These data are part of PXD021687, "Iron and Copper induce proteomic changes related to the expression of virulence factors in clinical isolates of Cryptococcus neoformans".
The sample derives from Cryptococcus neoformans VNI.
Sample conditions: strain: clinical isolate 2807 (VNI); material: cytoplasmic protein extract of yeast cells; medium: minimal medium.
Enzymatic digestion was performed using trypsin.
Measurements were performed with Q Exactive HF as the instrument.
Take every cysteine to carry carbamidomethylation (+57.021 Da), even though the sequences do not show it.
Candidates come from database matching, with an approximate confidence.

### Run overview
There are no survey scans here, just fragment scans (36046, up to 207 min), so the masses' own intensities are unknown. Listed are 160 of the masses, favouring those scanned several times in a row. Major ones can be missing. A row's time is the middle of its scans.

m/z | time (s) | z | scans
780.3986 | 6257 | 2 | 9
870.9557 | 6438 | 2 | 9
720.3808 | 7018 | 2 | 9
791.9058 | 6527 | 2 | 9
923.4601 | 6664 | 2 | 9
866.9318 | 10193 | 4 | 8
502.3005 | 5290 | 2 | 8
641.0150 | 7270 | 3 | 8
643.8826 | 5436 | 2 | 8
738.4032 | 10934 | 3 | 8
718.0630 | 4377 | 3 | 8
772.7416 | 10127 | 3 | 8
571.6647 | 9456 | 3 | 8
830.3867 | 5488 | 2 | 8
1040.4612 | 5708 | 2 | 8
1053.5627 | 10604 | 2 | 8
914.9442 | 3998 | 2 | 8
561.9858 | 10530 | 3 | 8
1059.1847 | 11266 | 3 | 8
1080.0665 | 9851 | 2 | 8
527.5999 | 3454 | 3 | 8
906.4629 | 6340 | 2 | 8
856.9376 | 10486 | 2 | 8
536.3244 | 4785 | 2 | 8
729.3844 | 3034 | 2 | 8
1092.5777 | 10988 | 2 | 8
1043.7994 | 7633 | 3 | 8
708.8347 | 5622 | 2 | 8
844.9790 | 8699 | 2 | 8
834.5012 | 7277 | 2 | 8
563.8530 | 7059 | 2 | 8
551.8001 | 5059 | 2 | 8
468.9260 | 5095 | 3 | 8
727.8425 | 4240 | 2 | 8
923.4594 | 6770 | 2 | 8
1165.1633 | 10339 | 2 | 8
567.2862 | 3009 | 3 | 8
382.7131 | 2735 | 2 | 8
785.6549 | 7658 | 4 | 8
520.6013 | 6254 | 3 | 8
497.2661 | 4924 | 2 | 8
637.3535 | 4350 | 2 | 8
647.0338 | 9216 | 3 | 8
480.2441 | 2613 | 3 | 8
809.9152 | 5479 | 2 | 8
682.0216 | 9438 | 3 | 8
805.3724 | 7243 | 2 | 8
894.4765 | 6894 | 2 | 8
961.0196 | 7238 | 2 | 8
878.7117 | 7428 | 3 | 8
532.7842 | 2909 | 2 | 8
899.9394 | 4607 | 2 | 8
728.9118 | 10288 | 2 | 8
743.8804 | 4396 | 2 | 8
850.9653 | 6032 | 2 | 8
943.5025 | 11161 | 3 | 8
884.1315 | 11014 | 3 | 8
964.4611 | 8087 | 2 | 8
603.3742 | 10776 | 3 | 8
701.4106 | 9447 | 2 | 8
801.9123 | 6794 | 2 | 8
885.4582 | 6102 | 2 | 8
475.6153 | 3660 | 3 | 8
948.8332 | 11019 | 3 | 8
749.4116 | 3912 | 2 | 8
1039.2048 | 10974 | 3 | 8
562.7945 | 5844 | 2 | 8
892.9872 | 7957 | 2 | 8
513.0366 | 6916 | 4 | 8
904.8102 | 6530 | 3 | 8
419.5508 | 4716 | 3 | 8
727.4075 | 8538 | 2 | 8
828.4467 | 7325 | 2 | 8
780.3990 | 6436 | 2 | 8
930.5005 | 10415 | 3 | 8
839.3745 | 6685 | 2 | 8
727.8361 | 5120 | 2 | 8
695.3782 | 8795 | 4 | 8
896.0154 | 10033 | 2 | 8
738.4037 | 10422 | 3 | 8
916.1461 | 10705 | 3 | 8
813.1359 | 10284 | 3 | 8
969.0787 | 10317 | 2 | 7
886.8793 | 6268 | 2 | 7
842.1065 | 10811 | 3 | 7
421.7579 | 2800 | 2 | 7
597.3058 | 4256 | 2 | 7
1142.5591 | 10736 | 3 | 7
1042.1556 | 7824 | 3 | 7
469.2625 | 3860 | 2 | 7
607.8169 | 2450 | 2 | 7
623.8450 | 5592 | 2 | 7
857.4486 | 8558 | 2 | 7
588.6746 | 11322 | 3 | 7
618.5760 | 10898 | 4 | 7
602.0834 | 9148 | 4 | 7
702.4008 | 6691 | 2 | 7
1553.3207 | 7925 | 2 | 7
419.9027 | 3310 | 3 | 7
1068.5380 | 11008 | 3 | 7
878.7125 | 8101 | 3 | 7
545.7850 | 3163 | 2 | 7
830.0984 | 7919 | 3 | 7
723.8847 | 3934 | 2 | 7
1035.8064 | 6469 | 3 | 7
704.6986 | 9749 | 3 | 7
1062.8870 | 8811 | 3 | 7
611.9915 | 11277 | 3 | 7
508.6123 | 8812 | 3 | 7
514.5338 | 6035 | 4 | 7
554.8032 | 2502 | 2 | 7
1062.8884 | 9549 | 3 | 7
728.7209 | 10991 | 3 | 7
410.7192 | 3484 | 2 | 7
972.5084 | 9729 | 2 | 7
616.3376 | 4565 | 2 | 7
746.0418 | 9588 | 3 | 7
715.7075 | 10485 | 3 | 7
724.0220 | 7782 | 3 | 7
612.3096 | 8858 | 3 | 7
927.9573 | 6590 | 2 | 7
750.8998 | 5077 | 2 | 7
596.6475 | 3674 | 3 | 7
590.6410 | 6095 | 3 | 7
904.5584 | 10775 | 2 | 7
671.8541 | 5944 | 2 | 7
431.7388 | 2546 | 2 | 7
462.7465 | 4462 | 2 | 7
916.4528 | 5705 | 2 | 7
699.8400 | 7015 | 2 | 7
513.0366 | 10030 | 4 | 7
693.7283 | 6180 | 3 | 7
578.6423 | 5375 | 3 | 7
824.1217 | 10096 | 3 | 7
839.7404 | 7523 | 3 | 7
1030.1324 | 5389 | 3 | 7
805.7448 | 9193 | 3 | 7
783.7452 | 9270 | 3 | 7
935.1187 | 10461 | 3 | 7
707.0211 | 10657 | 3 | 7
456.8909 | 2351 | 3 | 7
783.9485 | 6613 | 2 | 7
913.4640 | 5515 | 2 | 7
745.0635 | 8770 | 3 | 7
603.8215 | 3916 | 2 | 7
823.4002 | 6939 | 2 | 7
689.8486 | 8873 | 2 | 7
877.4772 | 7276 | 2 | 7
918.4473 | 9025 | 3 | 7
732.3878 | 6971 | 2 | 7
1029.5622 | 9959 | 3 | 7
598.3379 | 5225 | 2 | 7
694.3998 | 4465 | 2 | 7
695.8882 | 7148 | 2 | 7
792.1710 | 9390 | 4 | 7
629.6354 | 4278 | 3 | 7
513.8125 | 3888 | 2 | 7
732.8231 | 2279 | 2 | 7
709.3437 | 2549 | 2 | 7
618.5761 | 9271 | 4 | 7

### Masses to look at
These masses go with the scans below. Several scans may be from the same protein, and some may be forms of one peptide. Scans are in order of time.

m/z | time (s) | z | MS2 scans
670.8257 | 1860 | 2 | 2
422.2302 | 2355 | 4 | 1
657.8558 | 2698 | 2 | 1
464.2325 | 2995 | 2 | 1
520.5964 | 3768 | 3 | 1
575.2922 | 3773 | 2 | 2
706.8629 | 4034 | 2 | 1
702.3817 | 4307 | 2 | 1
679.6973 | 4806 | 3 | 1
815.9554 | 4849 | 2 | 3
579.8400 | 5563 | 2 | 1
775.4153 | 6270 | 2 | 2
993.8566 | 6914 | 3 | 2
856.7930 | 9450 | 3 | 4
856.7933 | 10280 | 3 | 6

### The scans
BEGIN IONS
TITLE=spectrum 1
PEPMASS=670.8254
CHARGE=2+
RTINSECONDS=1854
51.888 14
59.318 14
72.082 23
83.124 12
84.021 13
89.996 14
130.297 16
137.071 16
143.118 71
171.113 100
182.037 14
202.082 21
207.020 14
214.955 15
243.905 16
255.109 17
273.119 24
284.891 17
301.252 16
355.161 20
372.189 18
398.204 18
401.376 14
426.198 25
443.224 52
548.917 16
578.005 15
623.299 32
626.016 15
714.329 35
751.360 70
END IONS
Suggested sequence: AVSNAFGAGTSSGSK
Estimated probability: 0.90
From: Cytochrome b-c1 complex subunit 2, mitochondrial (QCR2, J9VPD8)
Interpreted peaks: b2 at 171.113; a2 at 143.118; y9 at 751.360; b5 at 443.224; y7 at 623.299; b5-NH3 at 426.198; int SNA at 273.119; imm(V) at 72.082; int SN at 202.082; b4-NH3 at 355.161; b4 at 372.189; int SNA-H2O at 255.109

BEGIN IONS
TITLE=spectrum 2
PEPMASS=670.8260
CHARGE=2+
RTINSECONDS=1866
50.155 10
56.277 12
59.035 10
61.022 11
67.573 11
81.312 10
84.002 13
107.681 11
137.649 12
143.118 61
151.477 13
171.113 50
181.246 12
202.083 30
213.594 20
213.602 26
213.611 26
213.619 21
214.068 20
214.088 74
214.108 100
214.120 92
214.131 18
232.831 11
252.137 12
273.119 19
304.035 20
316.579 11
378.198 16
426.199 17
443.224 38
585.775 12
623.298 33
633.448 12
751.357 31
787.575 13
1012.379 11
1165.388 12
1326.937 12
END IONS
Same precursor as scan 1 and at about the same time. Recurring here: that scan's b2, b5, y7 and y9.
Suggested sequence: AVSNAFGAGTSSGSK
Estimated probability: 0.90
From: Cytochrome b-c1 complex subunit 2, mitochondrial (QCR2, J9VPD8)
Interpreted peaks: a2 at 143.118; b2 at 171.113; b5 at 443.224; y7 at 623.298; y9 at 751.357; int SNA at 273.119; b5-NH3 at 426.199; y4 at 378.198; y13++ at 585.775

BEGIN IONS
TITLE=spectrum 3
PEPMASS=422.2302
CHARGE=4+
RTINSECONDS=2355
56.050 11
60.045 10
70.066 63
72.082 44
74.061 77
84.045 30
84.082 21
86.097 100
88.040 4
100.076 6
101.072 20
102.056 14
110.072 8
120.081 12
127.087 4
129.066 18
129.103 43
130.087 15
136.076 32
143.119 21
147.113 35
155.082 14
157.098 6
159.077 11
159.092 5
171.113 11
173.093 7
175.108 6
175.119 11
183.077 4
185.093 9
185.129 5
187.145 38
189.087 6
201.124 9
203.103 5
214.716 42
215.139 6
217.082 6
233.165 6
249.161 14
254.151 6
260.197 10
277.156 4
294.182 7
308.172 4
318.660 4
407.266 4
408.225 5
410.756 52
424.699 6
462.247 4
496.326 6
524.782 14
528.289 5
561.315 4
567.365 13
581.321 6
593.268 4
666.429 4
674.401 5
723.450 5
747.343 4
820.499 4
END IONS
Suggested sequence: AGSRYETTPGVAHVLK
Estimated probability: 0.99
From: Cytochrome b-c1 complex subunit 2, mitochondrial (QCR2, J9VPD8)
Interpreted peaks: imm(L/I) at 86.097; y1++ at 74.061; imm(P) at 70.066; y8++ at 410.756; imm(V) at 72.082; y1-H2O at 129.103; y1 at 147.113; imm(Y) at 136.076; imm(E-H2O) at 84.045; imm(K-NH3) at 84.082; int VA-CO at 143.119; a2 at 101.072; b2 at 129.066; y1-NH3 at 130.087; int PG at 155.082; imm(E) at 102.056; y5 at 567.365; int VA at 171.113; imm(S) at 60.045; y2 at 260.197; int TT-H2O at 185.093; imm(H) at 110.072; int GV at 157.098; int PGV at 254.151; b8-H2O++ at 424.699; int TT-CO at 175.108; y4 at 496.326; y7 at 723.450; int TT at 203.103; int PG-CO at 127.087; y8 at 820.499; int VAH at 308.172; int PGVAH at 462.247; int PGVAHV at 561.315; y6 at 666.429; b7-H2O at 747.343

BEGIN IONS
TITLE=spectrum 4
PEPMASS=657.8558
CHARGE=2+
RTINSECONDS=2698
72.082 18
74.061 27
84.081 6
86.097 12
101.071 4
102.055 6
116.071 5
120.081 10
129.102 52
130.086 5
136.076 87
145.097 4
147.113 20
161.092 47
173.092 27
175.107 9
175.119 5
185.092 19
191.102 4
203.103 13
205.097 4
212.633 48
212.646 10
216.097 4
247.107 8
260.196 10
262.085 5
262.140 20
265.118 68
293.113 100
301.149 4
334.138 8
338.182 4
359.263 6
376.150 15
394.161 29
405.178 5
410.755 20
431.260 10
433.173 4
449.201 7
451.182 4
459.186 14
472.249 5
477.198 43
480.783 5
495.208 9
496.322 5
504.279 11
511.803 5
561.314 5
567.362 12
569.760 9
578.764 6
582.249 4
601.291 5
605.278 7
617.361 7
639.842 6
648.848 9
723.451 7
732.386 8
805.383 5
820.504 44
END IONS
Compared with scan 3, the neutral mass is about 371.19 Da lighter. Recurring here: that scan's y1, y2, y4, y5, y7, y8 and y8++.
Suggested sequence: YETTPGVAHVLK
Estimated probability: 0.99
From: Cytochrome b-c1 complex subunit 2, mitochondrial (QCR2, J9VPD8)
Interpreted peaks: b2 at 293.113; imm(Y) at 136.076; a2 at 265.118; y1-H2O at 129.102; y8 at 820.504; b4-H2O at 477.198; b3 at 394.161; imm(T) at 74.061; y8++ at 410.755; y1 at 147.113; int TT-H2O at 185.092; imm(V) at 72.082; b3-H2O at 376.150; int TT at 203.103; imm(L/I) at 86.097; y5 at 567.362; y2 at 260.196; precursor-H2O++ at 648.848; b4 at 495.208; int TT-CO at 175.107; y7 at 723.451; y3 at 359.263; imm(E) at 102.055; imm(K-NH3) at 84.081; y10++ at 511.803; int PGVAHV at 561.314; y4 at 496.322; y1-NH3 at 130.086

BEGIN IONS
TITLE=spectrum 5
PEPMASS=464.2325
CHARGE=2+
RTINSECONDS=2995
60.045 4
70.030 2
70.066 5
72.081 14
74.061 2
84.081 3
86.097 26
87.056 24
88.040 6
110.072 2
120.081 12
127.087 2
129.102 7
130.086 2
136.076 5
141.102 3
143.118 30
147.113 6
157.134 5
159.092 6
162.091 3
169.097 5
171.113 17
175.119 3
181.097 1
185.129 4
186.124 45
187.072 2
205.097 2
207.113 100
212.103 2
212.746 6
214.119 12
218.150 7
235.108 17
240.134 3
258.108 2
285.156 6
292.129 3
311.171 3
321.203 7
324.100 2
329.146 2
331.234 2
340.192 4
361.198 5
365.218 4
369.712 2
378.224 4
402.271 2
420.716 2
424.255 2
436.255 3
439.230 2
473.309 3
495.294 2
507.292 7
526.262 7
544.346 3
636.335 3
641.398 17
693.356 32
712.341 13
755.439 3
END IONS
Suggested sequence: SFGEAAFAK
Estimated probability: 0.99
From: Cytochrome b-c1 complex subunit 2, mitochondrial (QCR2, J9VPD8)
Interpreted peaks: a2 at 207.113; y7 at 693.356; b2 at 235.108; imm(F) at 120.081; y5 at 507.292; y1-H2O at 129.102; y2 at 218.150; y1 at 147.113; y3 at 365.218; a1 at 60.045; imm(K-NH3) at 84.081; b3 at 292.129; y4 at 436.255; y6 at 636.335; y1-NH3 at 130.086; int GEAA at 329.146; y8++ at 420.716; int GEA at 258.108
Looks chimeric with: GLNPAAAIAK, charge 2, m/z 463.28; its peaks: b2 at 171.113; b3 at 285.156; y3 at 331.234; y4 at 402.271; y5 at 473.309; y6 at 544.346; y7 at 641.398; y8 at 755.439

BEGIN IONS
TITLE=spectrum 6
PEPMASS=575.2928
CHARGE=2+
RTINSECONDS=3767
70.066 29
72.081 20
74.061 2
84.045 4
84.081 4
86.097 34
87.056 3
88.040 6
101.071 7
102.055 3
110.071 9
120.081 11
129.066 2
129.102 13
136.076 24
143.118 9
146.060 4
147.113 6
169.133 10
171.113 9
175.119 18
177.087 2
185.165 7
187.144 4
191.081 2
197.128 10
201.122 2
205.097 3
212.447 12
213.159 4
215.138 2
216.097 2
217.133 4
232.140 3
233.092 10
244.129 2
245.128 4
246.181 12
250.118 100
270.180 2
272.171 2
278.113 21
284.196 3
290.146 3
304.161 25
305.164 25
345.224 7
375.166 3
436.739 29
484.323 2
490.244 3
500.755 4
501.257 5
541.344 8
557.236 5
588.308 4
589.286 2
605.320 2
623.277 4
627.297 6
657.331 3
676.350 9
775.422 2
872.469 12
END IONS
Suggested sequence: NYPVSIDDVK
Estimated probability: 0.99
From: Cytochrome b-c1 complex subunit 2, mitochondrial (QCR2, J9VPD8)
Interpreted peaks: a2 at 250.118; imm(L/I) at 86.097; y8++ at 436.739; imm(P) at 70.066; imm(Y) at 136.076; b2 at 278.113; imm(V) at 72.081; y1-H2O at 129.102; y8 at 872.469; y2 at 246.181; int PV-CO at 169.133; int PV at 197.128; y6 at 676.350; imm(D) at 88.040; y1 at 147.113; int PVSIDD at 627.297; imm(K-NH3) at 84.081; b3 at 375.166; a1 at 87.056; int SI at 201.122; y7 at 775.422

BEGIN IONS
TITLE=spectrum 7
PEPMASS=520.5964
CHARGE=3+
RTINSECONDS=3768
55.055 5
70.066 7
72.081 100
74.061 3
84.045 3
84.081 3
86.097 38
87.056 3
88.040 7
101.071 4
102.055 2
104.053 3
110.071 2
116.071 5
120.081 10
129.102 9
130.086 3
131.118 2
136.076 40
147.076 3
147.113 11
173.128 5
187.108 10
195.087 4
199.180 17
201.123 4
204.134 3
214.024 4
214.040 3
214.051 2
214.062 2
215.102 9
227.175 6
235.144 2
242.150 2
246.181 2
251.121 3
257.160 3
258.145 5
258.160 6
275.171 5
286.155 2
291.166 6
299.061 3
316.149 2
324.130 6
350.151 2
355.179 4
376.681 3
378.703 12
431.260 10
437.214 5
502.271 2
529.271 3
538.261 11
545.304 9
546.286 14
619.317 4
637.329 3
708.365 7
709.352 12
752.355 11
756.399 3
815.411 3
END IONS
Suggested sequence: unknown

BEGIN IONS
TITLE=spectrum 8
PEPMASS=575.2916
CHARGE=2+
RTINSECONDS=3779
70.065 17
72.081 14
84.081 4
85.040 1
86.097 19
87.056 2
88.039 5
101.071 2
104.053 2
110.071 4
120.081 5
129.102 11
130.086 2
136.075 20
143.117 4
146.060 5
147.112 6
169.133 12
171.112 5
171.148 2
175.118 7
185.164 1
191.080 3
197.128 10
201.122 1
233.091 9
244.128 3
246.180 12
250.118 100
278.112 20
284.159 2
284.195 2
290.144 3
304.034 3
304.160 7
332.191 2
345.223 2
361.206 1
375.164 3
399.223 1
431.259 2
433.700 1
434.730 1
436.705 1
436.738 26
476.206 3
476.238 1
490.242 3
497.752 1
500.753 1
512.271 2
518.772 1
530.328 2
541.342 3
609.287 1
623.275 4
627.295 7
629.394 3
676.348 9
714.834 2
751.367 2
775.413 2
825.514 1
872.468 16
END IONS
Same precursor as scan 6 and at about the same time. Recurring here: scan 6's b2, b3, y1, y2, y6, y7, y8 and y8++.
Suggested sequence: NYPVSIDDVK
Estimated probability: 0.99
From: Cytochrome b-c1 complex subunit 2, mitochondrial (QCR2, J9VPD8)
Interpreted peaks: a2 at 250.118; y8++ at 436.738; imm(Y) at 136.075; b2 at 278.112; imm(L/I) at 86.097; imm(P) at 70.065; y8 at 872.468; imm(V) at 72.081; int PV-CO at 169.133; y2 at 246.180; y1-H2O at 129.102; int PV at 197.128; y6 at 676.348; int PVSIDD at 627.295; y1 at 147.112; imm(D) at 88.039; imm(K-NH3) at 84.081; b3 at 375.164; int PVS at 284.159; y1-NH3 at 130.086; y7 at 775.413; int PVSID at 512.271; a1 at 87.056; y3 at 361.206; int SI at 201.122

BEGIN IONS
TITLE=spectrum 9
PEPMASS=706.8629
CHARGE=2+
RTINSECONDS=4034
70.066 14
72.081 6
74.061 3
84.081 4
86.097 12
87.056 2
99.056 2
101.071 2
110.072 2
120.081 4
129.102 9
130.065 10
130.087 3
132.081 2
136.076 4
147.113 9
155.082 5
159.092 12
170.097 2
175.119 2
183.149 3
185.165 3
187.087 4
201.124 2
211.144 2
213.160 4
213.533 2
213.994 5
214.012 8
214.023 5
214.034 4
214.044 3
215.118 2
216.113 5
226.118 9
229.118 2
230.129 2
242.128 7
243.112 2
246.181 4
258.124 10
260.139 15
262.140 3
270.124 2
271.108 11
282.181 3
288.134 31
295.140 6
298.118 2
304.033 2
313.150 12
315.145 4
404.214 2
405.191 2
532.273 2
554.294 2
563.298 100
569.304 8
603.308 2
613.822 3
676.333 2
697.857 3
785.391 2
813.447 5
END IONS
Suggested sequence: WTPGASPLAQAADK
Estimated probability: 0.99
From: Cytochrome b-c1 complex subunit 2, mitochondrial (QCR2, J9VPD8)
Interpreted peaks: y12++ at 563.298; b2 at 288.134; a2 at 260.139; imm(P) at 70.066; int PGAS at 313.150; imm(L/I) at 86.097; imm(W) at 159.092; y1 at 147.113; int PGA at 226.118; y1-H2O at 129.102; int PG at 155.082; y8 at 813.447; imm(K-NH3) at 84.081; y13++ at 613.822; int PLA at 282.181; imm(T) at 74.061; y1-NH3 at 130.087; precursor-H2O++ at 697.857; y2 at 262.140; int PL-CO at 183.149; y5 at 532.273; y6 at 603.308; int PL at 211.144; y12-H2O++ at 554.294; imm(Q) at 101.071; y4 at 404.214; b2-H2O at 270.124

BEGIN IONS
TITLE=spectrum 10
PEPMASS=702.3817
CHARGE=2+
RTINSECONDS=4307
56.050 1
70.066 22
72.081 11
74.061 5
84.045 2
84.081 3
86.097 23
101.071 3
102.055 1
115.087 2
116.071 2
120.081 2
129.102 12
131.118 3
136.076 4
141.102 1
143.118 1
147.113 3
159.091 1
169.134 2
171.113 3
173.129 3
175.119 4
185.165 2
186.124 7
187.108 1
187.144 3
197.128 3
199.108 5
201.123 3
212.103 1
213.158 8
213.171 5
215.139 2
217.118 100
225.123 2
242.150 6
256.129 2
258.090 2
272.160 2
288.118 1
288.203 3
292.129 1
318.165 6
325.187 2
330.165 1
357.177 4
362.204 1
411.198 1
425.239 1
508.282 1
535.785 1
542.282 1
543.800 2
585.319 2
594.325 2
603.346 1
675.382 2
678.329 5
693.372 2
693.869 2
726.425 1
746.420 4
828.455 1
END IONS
Suggested sequence: VPLDIHAPATATPT
Estimated probability: 0.99
From: Cytochrome b-c1 complex subunit 2, mitochondrial (QCR2, J9VPD8)
Interpreted peaks: y2 at 217.118; imm(L/I) at 86.097; imm(P) at 70.066; imm(V) at 72.081; y3 at 318.165; y2-H2O at 199.108; imm(T) at 74.061; b7 at 746.420; b2 at 197.128; b12-H2O++ at 585.319; b12++ at 594.325; b11++ at 543.800; b6 at 675.382; precursor-NH3++ at 693.869; precursor-H2O++ at 693.372; a2 at 169.134; b4 at 425.239; b10++ at 508.282; y1-H2O at 102.055

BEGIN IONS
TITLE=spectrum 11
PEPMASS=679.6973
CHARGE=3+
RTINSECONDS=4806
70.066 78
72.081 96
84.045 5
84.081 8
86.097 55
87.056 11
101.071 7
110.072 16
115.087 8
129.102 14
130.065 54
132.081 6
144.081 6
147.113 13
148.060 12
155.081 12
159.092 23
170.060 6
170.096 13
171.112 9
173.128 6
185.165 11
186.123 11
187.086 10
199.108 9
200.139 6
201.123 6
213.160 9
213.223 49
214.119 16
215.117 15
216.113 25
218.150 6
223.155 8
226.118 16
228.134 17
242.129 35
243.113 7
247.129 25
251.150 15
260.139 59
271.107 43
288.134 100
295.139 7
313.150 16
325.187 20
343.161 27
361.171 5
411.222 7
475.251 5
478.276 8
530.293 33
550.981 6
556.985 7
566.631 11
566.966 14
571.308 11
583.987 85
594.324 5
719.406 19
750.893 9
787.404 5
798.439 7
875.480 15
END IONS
Against scan 9, the neutral mass is about 624.36 Da heavier. The peaks in common include scan 9's b2 and y1. Shifted by that mass, divided by the ion's charge: that scan's y12++ to 875.480 (y19++ here).
Suggested sequence: WTPGASPLAQAADKIPGASAK
Estimated probability: 0.90
From: Cytochrome b-c1 complex subunit 2, mitochondrial (QCR2, J9VPD8)
Interpreted peaks: b2 at 288.134; y19+++ at 583.987; imm(P) at 70.066; a2 at 260.139; imm(L/I) at 86.097; y6 at 530.293; imm(W) at 159.092; y15++ at 719.406; int PGAS at 313.150; int PGA at 226.118; y19++ at 875.480; y1-H2O at 129.102; y1 at 147.113; imm(K-NH3) at 84.081; imm(Q) at 101.071; y17++ at 798.439; y2-H2O at 200.139; y2-NH3 at 201.123; y2 at 218.150; imm(Q-NH3) at 84.045

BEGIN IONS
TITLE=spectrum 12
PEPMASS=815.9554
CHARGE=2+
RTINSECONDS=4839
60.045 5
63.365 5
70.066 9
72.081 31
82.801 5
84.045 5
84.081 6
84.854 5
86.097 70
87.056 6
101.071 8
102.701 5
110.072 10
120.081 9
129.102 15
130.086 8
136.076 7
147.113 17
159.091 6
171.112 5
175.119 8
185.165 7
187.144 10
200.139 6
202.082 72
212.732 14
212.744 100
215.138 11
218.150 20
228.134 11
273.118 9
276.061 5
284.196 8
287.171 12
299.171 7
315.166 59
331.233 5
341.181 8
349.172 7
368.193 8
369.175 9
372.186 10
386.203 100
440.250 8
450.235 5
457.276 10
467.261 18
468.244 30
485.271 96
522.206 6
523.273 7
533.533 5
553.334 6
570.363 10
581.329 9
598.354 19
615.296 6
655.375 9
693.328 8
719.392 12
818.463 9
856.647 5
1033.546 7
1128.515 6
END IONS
Suggested sequence: SNIAVIGTGVSTEALAK
Estimated probability: 0.99
From: Cytochrome b-c1 complex subunit 2, mitochondrial (QCR2, J9VPD8)
Interpreted peaks: b4 at 386.203; b5 at 485.271; b2 at 202.082; imm(L/I) at 86.097; b3 at 315.166; imm(V) at 72.081; b5-NH3 at 468.244; y2 at 218.150; b6 at 598.354; b5-H2O at 467.261; y1 at 147.113; y1-H2O at 129.102; y7 at 719.392; a3 at 287.171; int NI at 228.134; a5 at 457.276; a6 at 570.363; y8 at 818.463; b4-NH3 at 369.175; b7 at 655.375; b6-NH3 at 581.329; b4-H2O at 368.193; int IAV at 284.196; y1-NH3 at 130.086; int NIA at 299.171; y11 at 1033.546; imm(K-NH3) at 84.081; y2-H2O at 200.139; imm(N) at 87.056; y3 at 331.233; int AV at 171.112; imm(E-H2O) at 84.045; a1 at 60.045

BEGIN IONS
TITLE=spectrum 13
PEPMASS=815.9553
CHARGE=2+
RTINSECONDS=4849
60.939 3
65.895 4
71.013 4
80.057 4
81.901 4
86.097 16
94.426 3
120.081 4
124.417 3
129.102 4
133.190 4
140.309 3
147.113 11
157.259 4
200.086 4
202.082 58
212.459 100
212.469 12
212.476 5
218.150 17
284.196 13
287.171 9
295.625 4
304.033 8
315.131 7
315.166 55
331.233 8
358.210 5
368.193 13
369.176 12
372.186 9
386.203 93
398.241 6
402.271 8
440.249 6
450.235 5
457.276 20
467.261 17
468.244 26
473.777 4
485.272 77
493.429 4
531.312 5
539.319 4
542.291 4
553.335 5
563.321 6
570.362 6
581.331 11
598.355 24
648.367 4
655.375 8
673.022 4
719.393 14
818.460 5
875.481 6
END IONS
The same precursor as scan 12 and at about the same time. Shared peaks include scan 12's b5, b6, b7, y1, y2, y3, y7 and y8.
Suggested sequence: SNIAVIGTGVSTEALAK
Estimated probability: 0.99
From: Cytochrome b-c1 complex subunit 2, mitochondrial (QCR2, J9VPD8)
Interpreted peaks: b4 at 386.203; b5 at 485.272; b2 at 202.082; b3 at 315.166; b5-NH3 at 468.244; b6 at 598.355; a5 at 457.276; y2 at 218.150; b5-H2O at 467.261; imm(L/I) at 86.097; y7 at 719.393; b4-H2O at 368.193; int IAV at 284.196; b4-NH3 at 369.176; y1 at 147.113; b6-NH3 at 581.331; a3 at 287.171; b7 at 655.375; y3 at 331.233; y4 at 402.271; y9 at 875.481; int NIAV at 398.241; a6 at 570.362; y8 at 818.460; a4 at 358.210; y5 at 531.312; y1-H2O at 129.102

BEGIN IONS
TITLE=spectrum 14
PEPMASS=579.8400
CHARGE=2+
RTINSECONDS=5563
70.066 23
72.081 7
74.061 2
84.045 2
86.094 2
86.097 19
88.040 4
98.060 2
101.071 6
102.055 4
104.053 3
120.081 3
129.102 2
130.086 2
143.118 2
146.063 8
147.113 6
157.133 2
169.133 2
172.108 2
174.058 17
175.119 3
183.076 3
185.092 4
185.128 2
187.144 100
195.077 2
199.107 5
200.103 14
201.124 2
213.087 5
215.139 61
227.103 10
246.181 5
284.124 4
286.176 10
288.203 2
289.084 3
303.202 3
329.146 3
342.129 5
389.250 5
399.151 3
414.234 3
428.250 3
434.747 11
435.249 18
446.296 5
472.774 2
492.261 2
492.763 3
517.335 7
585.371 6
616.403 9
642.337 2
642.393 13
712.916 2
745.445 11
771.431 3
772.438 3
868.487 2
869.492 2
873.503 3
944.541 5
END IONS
Suggested sequence: TLAQEVASIVK
Estimated probability: 0.99
From: Cytochrome b-c1 complex subunit 2, mitochondrial (QCR2, J9VPD8)
Interpreted peaks: a2 at 187.144; b2 at 215.139; imm(L/I) at 86.097; int AQ at 200.103; y7 at 745.445; b3 at 286.176; y6 at 616.403; imm(V) at 72.081; y5 at 517.335; y1 at 147.113; imm(Q) at 101.071; y9 at 944.541; y4 at 446.296; y2 at 246.181; imm(E) at 102.055; b4 at 414.234; y8-H2O++ at 428.250; int AQE at 329.146; y8 at 873.503; y1-NH3 at 130.086; a1 at 74.061; int LA at 185.128; y1-H2O at 129.102; int AQ-CO at 172.108; imm(E-H2O) at 84.045; y9++ at 472.774; int SI at 201.124; int LA-CO at 157.133

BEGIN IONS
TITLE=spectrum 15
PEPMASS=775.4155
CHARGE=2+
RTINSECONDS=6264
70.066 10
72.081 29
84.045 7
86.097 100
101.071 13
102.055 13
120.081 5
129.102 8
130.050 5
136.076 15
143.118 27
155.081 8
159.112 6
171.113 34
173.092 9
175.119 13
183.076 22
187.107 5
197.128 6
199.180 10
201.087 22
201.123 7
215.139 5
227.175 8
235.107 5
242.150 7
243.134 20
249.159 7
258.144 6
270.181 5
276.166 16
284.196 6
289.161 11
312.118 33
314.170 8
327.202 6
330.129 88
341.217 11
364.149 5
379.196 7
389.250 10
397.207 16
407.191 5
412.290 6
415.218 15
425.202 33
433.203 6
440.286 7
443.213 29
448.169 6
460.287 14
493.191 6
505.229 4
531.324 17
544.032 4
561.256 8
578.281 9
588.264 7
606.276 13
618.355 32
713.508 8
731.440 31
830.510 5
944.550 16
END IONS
Suggested sequence: EAELYGGVLSAALTR
Estimated probability: 0.99
From: Cytochrome b-c1 complex subunit 2, mitochondrial (QCR2, J9VPD8)
Interpreted peaks: imm(L/I) at 86.097; b3 at 330.129; b4-H2O at 425.202; b3-H2O at 312.118; y6 at 618.355; y7 at 731.440; b4 at 443.213; imm(V) at 72.081; b2-H2O at 183.076; b2 at 201.087; int EL at 243.134; y5 at 531.324; y2 at 276.166; y10 at 944.550; imm(Y) at 136.076; a4 at 415.218; y4 at 460.287; y1 at 175.119; a1 at 102.055; b5 at 606.276; y3 at 389.250; a2 at 173.092; a5 at 578.281; int AEL at 314.170; int LS at 201.123; b5-H2O at 588.264; imm(E-H2O) at 84.045; int LT-H2O at 197.128; int GGVL at 327.202; int LT at 215.139; y8 at 830.510; int GVL at 270.181

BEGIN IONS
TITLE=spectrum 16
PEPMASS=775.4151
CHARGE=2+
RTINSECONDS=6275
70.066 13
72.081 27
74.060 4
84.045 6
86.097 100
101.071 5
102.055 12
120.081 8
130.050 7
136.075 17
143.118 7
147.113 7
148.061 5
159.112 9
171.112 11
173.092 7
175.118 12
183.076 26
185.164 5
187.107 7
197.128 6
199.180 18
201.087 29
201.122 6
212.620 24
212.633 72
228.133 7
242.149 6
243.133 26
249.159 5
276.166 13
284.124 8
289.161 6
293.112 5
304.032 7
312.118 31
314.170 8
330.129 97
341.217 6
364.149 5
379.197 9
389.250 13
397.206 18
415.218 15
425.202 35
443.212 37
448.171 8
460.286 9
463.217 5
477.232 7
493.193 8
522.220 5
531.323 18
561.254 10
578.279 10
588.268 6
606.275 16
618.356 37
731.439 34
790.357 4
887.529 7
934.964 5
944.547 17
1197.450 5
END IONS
The same precursor as scan 15 and at about the same time. Recurring here: that scan's y1, y2, y3, y4, y5, y6, y7 and y10.
Suggested sequence: EAELYGGVLSAALTR
Estimated probability: 0.99
From: Cytochrome b-c1 complex subunit 2, mitochondrial (QCR2, J9VPD8)
Interpreted peaks: imm(L/I) at 86.097; b3 at 330.129; b4 at 443.212; y6 at 618.356; b4-H2O at 425.202; y7 at 731.439; b3-H2O at 312.118; b2 at 201.087; imm(V) at 72.081; int EL at 243.133; b2-H2O at 183.076; y5 at 531.323; y10 at 944.547; imm(Y) at 136.075; b5 at 606.275; a4 at 415.218; y3 at 389.250; y2 at 276.166; a1 at 102.055; y1 at 175.118; a5 at 578.279; y4 at 460.286; int AEL at 314.170; int AELY at 477.232; a2 at 173.092; y9 at 887.529; imm(E-H2O) at 84.045; b5-H2O at 588.268; int LS at 201.122; int ELYG at 463.217; imm(T) at 74.060

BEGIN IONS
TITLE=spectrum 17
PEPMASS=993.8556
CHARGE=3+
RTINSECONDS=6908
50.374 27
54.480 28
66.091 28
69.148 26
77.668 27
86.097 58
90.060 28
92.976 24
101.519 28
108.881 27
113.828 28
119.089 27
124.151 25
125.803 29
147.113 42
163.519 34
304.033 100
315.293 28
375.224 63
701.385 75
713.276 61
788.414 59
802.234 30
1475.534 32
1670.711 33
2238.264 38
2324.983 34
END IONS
Suggested sequence: VPLDIHAPATATPTMVIAFGTSSPASADLK
Estimated probability: 0.60
From: Cytochrome b-c1 complex subunit 2, mitochondrial (QCR2, J9VPD8), if the peptide is right
Interpreted peaks: y7 at 701.385; y3 at 375.224; y8 at 788.414; imm(L/I) at 86.097; y1 at 147.113

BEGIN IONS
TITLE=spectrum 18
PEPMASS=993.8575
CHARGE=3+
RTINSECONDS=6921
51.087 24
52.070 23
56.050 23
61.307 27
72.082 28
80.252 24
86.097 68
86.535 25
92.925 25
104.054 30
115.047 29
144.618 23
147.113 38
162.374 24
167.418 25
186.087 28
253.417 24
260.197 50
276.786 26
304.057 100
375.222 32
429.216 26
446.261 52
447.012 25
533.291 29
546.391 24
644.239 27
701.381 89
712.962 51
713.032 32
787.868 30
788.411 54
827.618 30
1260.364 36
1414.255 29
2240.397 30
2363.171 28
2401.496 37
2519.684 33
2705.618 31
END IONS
Suggested sequence: VPLDIHAPATATPTMVIAFGTSSPASADLK
Estimated probability: 0.60
From: Cytochrome b-c1 complex subunit 2, mitochondrial (QCR2, J9VPD8), if the peptide is right
Interpreted peaks: y7 at 701.381; imm(L/I) at 86.097; y8 at 788.411; y4 at 446.261; y2 at 260.197; y1 at 147.113; y3 at 375.222; imm(M) at 104.054; y5 at 533.291; imm(V) at 72.082; int PTMV at 429.216

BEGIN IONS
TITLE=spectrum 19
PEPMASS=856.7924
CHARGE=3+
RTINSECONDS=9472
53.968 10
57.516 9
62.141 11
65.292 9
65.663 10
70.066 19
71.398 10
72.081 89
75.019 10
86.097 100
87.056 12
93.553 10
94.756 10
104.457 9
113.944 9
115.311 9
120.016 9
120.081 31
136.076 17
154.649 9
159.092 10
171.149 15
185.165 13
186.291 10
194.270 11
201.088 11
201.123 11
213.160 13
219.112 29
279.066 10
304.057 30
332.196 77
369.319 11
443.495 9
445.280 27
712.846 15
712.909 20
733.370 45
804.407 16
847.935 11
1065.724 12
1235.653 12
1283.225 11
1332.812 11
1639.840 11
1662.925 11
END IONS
Suggested sequence: AFLLPYSDAALFGVVLSAPTSAETK
Estimated probability: 0.60
From: Cytochrome b-c1 complex subunit 2, mitochondrial (QCR2, J9VPD8), if the peptide is right
Interpreted peaks: imm(L/I) at 86.097; imm(V) at 72.081; b3 at 332.196; y7 at 733.370; imm(F) at 120.081; b2 at 219.112; b4 at 445.280; imm(P) at 70.066; imm(Y) at 136.076; y8 at 804.407; int VL-CO at 185.165; int VL at 213.160; int LS at 201.123; int AE at 201.088

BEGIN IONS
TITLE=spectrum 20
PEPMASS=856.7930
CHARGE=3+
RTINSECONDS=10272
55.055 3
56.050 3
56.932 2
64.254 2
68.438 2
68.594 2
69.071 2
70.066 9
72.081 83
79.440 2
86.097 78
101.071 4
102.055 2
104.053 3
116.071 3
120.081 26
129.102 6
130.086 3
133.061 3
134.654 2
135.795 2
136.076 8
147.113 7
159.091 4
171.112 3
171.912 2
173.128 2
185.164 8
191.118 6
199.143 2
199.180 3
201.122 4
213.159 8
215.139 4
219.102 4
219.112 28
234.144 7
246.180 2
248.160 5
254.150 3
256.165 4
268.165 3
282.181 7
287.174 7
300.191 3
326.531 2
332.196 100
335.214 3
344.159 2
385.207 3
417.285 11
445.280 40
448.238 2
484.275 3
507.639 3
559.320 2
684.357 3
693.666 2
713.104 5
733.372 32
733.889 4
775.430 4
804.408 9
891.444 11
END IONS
Suggested sequence: AFLLPYSDAALFGVVLSAPTSAETK
Estimated probability: 0.90
From: Cytochrome b-c1 complex subunit 2, mitochondrial (QCR2, J9VPD8)
Interpreted peaks: b3 at 332.196; imm(V) at 72.081; imm(L/I) at 86.097; b4 at 445.280; y7 at 733.372; b2 at 219.112; imm(F) at 120.081; a4 at 417.285; y9 at 891.444; imm(P) at 70.066; y8 at 804.408; imm(Y) at 136.076; int VL-CO at 185.164; int VL at 213.159; y1 at 147.113; int VLS-H2O at 282.181; y1-H2O at 129.102; a2 at 191.118; y2 at 248.160; int AAL at 256.165; int LS at 201.122; y2-NH3++ at 116.071; int VLS at 300.191; y1-NH3 at 130.086; y4 at 448.238; int VV at 199.143; imm(E) at 102.055; int LS-CO at 173.128

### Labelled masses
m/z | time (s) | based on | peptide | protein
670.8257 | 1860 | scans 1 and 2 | AVSNAFGAGTSSGSK | QCR2
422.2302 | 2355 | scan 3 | AGSRYETTPGVAHVLK | QCR2
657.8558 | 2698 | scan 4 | YETTPGVAHVLK | QCR2
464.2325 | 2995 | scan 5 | SFGEAAFAK | QCR2
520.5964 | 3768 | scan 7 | unknown | -
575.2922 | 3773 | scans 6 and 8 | NYPVSIDDVK | QCR2
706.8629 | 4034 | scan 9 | WTPGASPLAQAADK | QCR2
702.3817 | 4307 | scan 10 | VPLDIHAPATATPT | QCR2
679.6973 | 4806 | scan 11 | WTPGASPLAQAADKIPGASAK | QCR2
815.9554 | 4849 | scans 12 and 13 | SNIAVIGTGVSTEALAK | QCR2
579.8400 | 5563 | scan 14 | TLAQEVASIVK | QCR2
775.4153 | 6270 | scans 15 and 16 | EAELYGGVLSAALTR | QCR2
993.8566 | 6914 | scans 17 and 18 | VPLDIHAPATATPTMVIAFGTSSPASADLK (uncertain) | QCR2, if the peptide is right
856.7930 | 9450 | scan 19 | AFLLPYSDAALFGVVLSAPTSAETK (uncertain) | QCR2, if the peptide is right
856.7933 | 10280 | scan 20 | AFLLPYSDAALFGVVLSAPTSAETK | QCR2

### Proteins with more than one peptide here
- Scans 1, 2, 3, 4, 5, 6, 8, 9, 10, 11, 12, 13, 14, 15, 16 and 20: 12 peptides of Cytochrome b-c1 complex subunit 2, mitochondrial (QCR2, J9VPD8). These scans cover residues 54-69, 87-101, 181-231, 246-259 and 289-345 of its 434 residues. Scans 17, 18 and 19 may belong here too.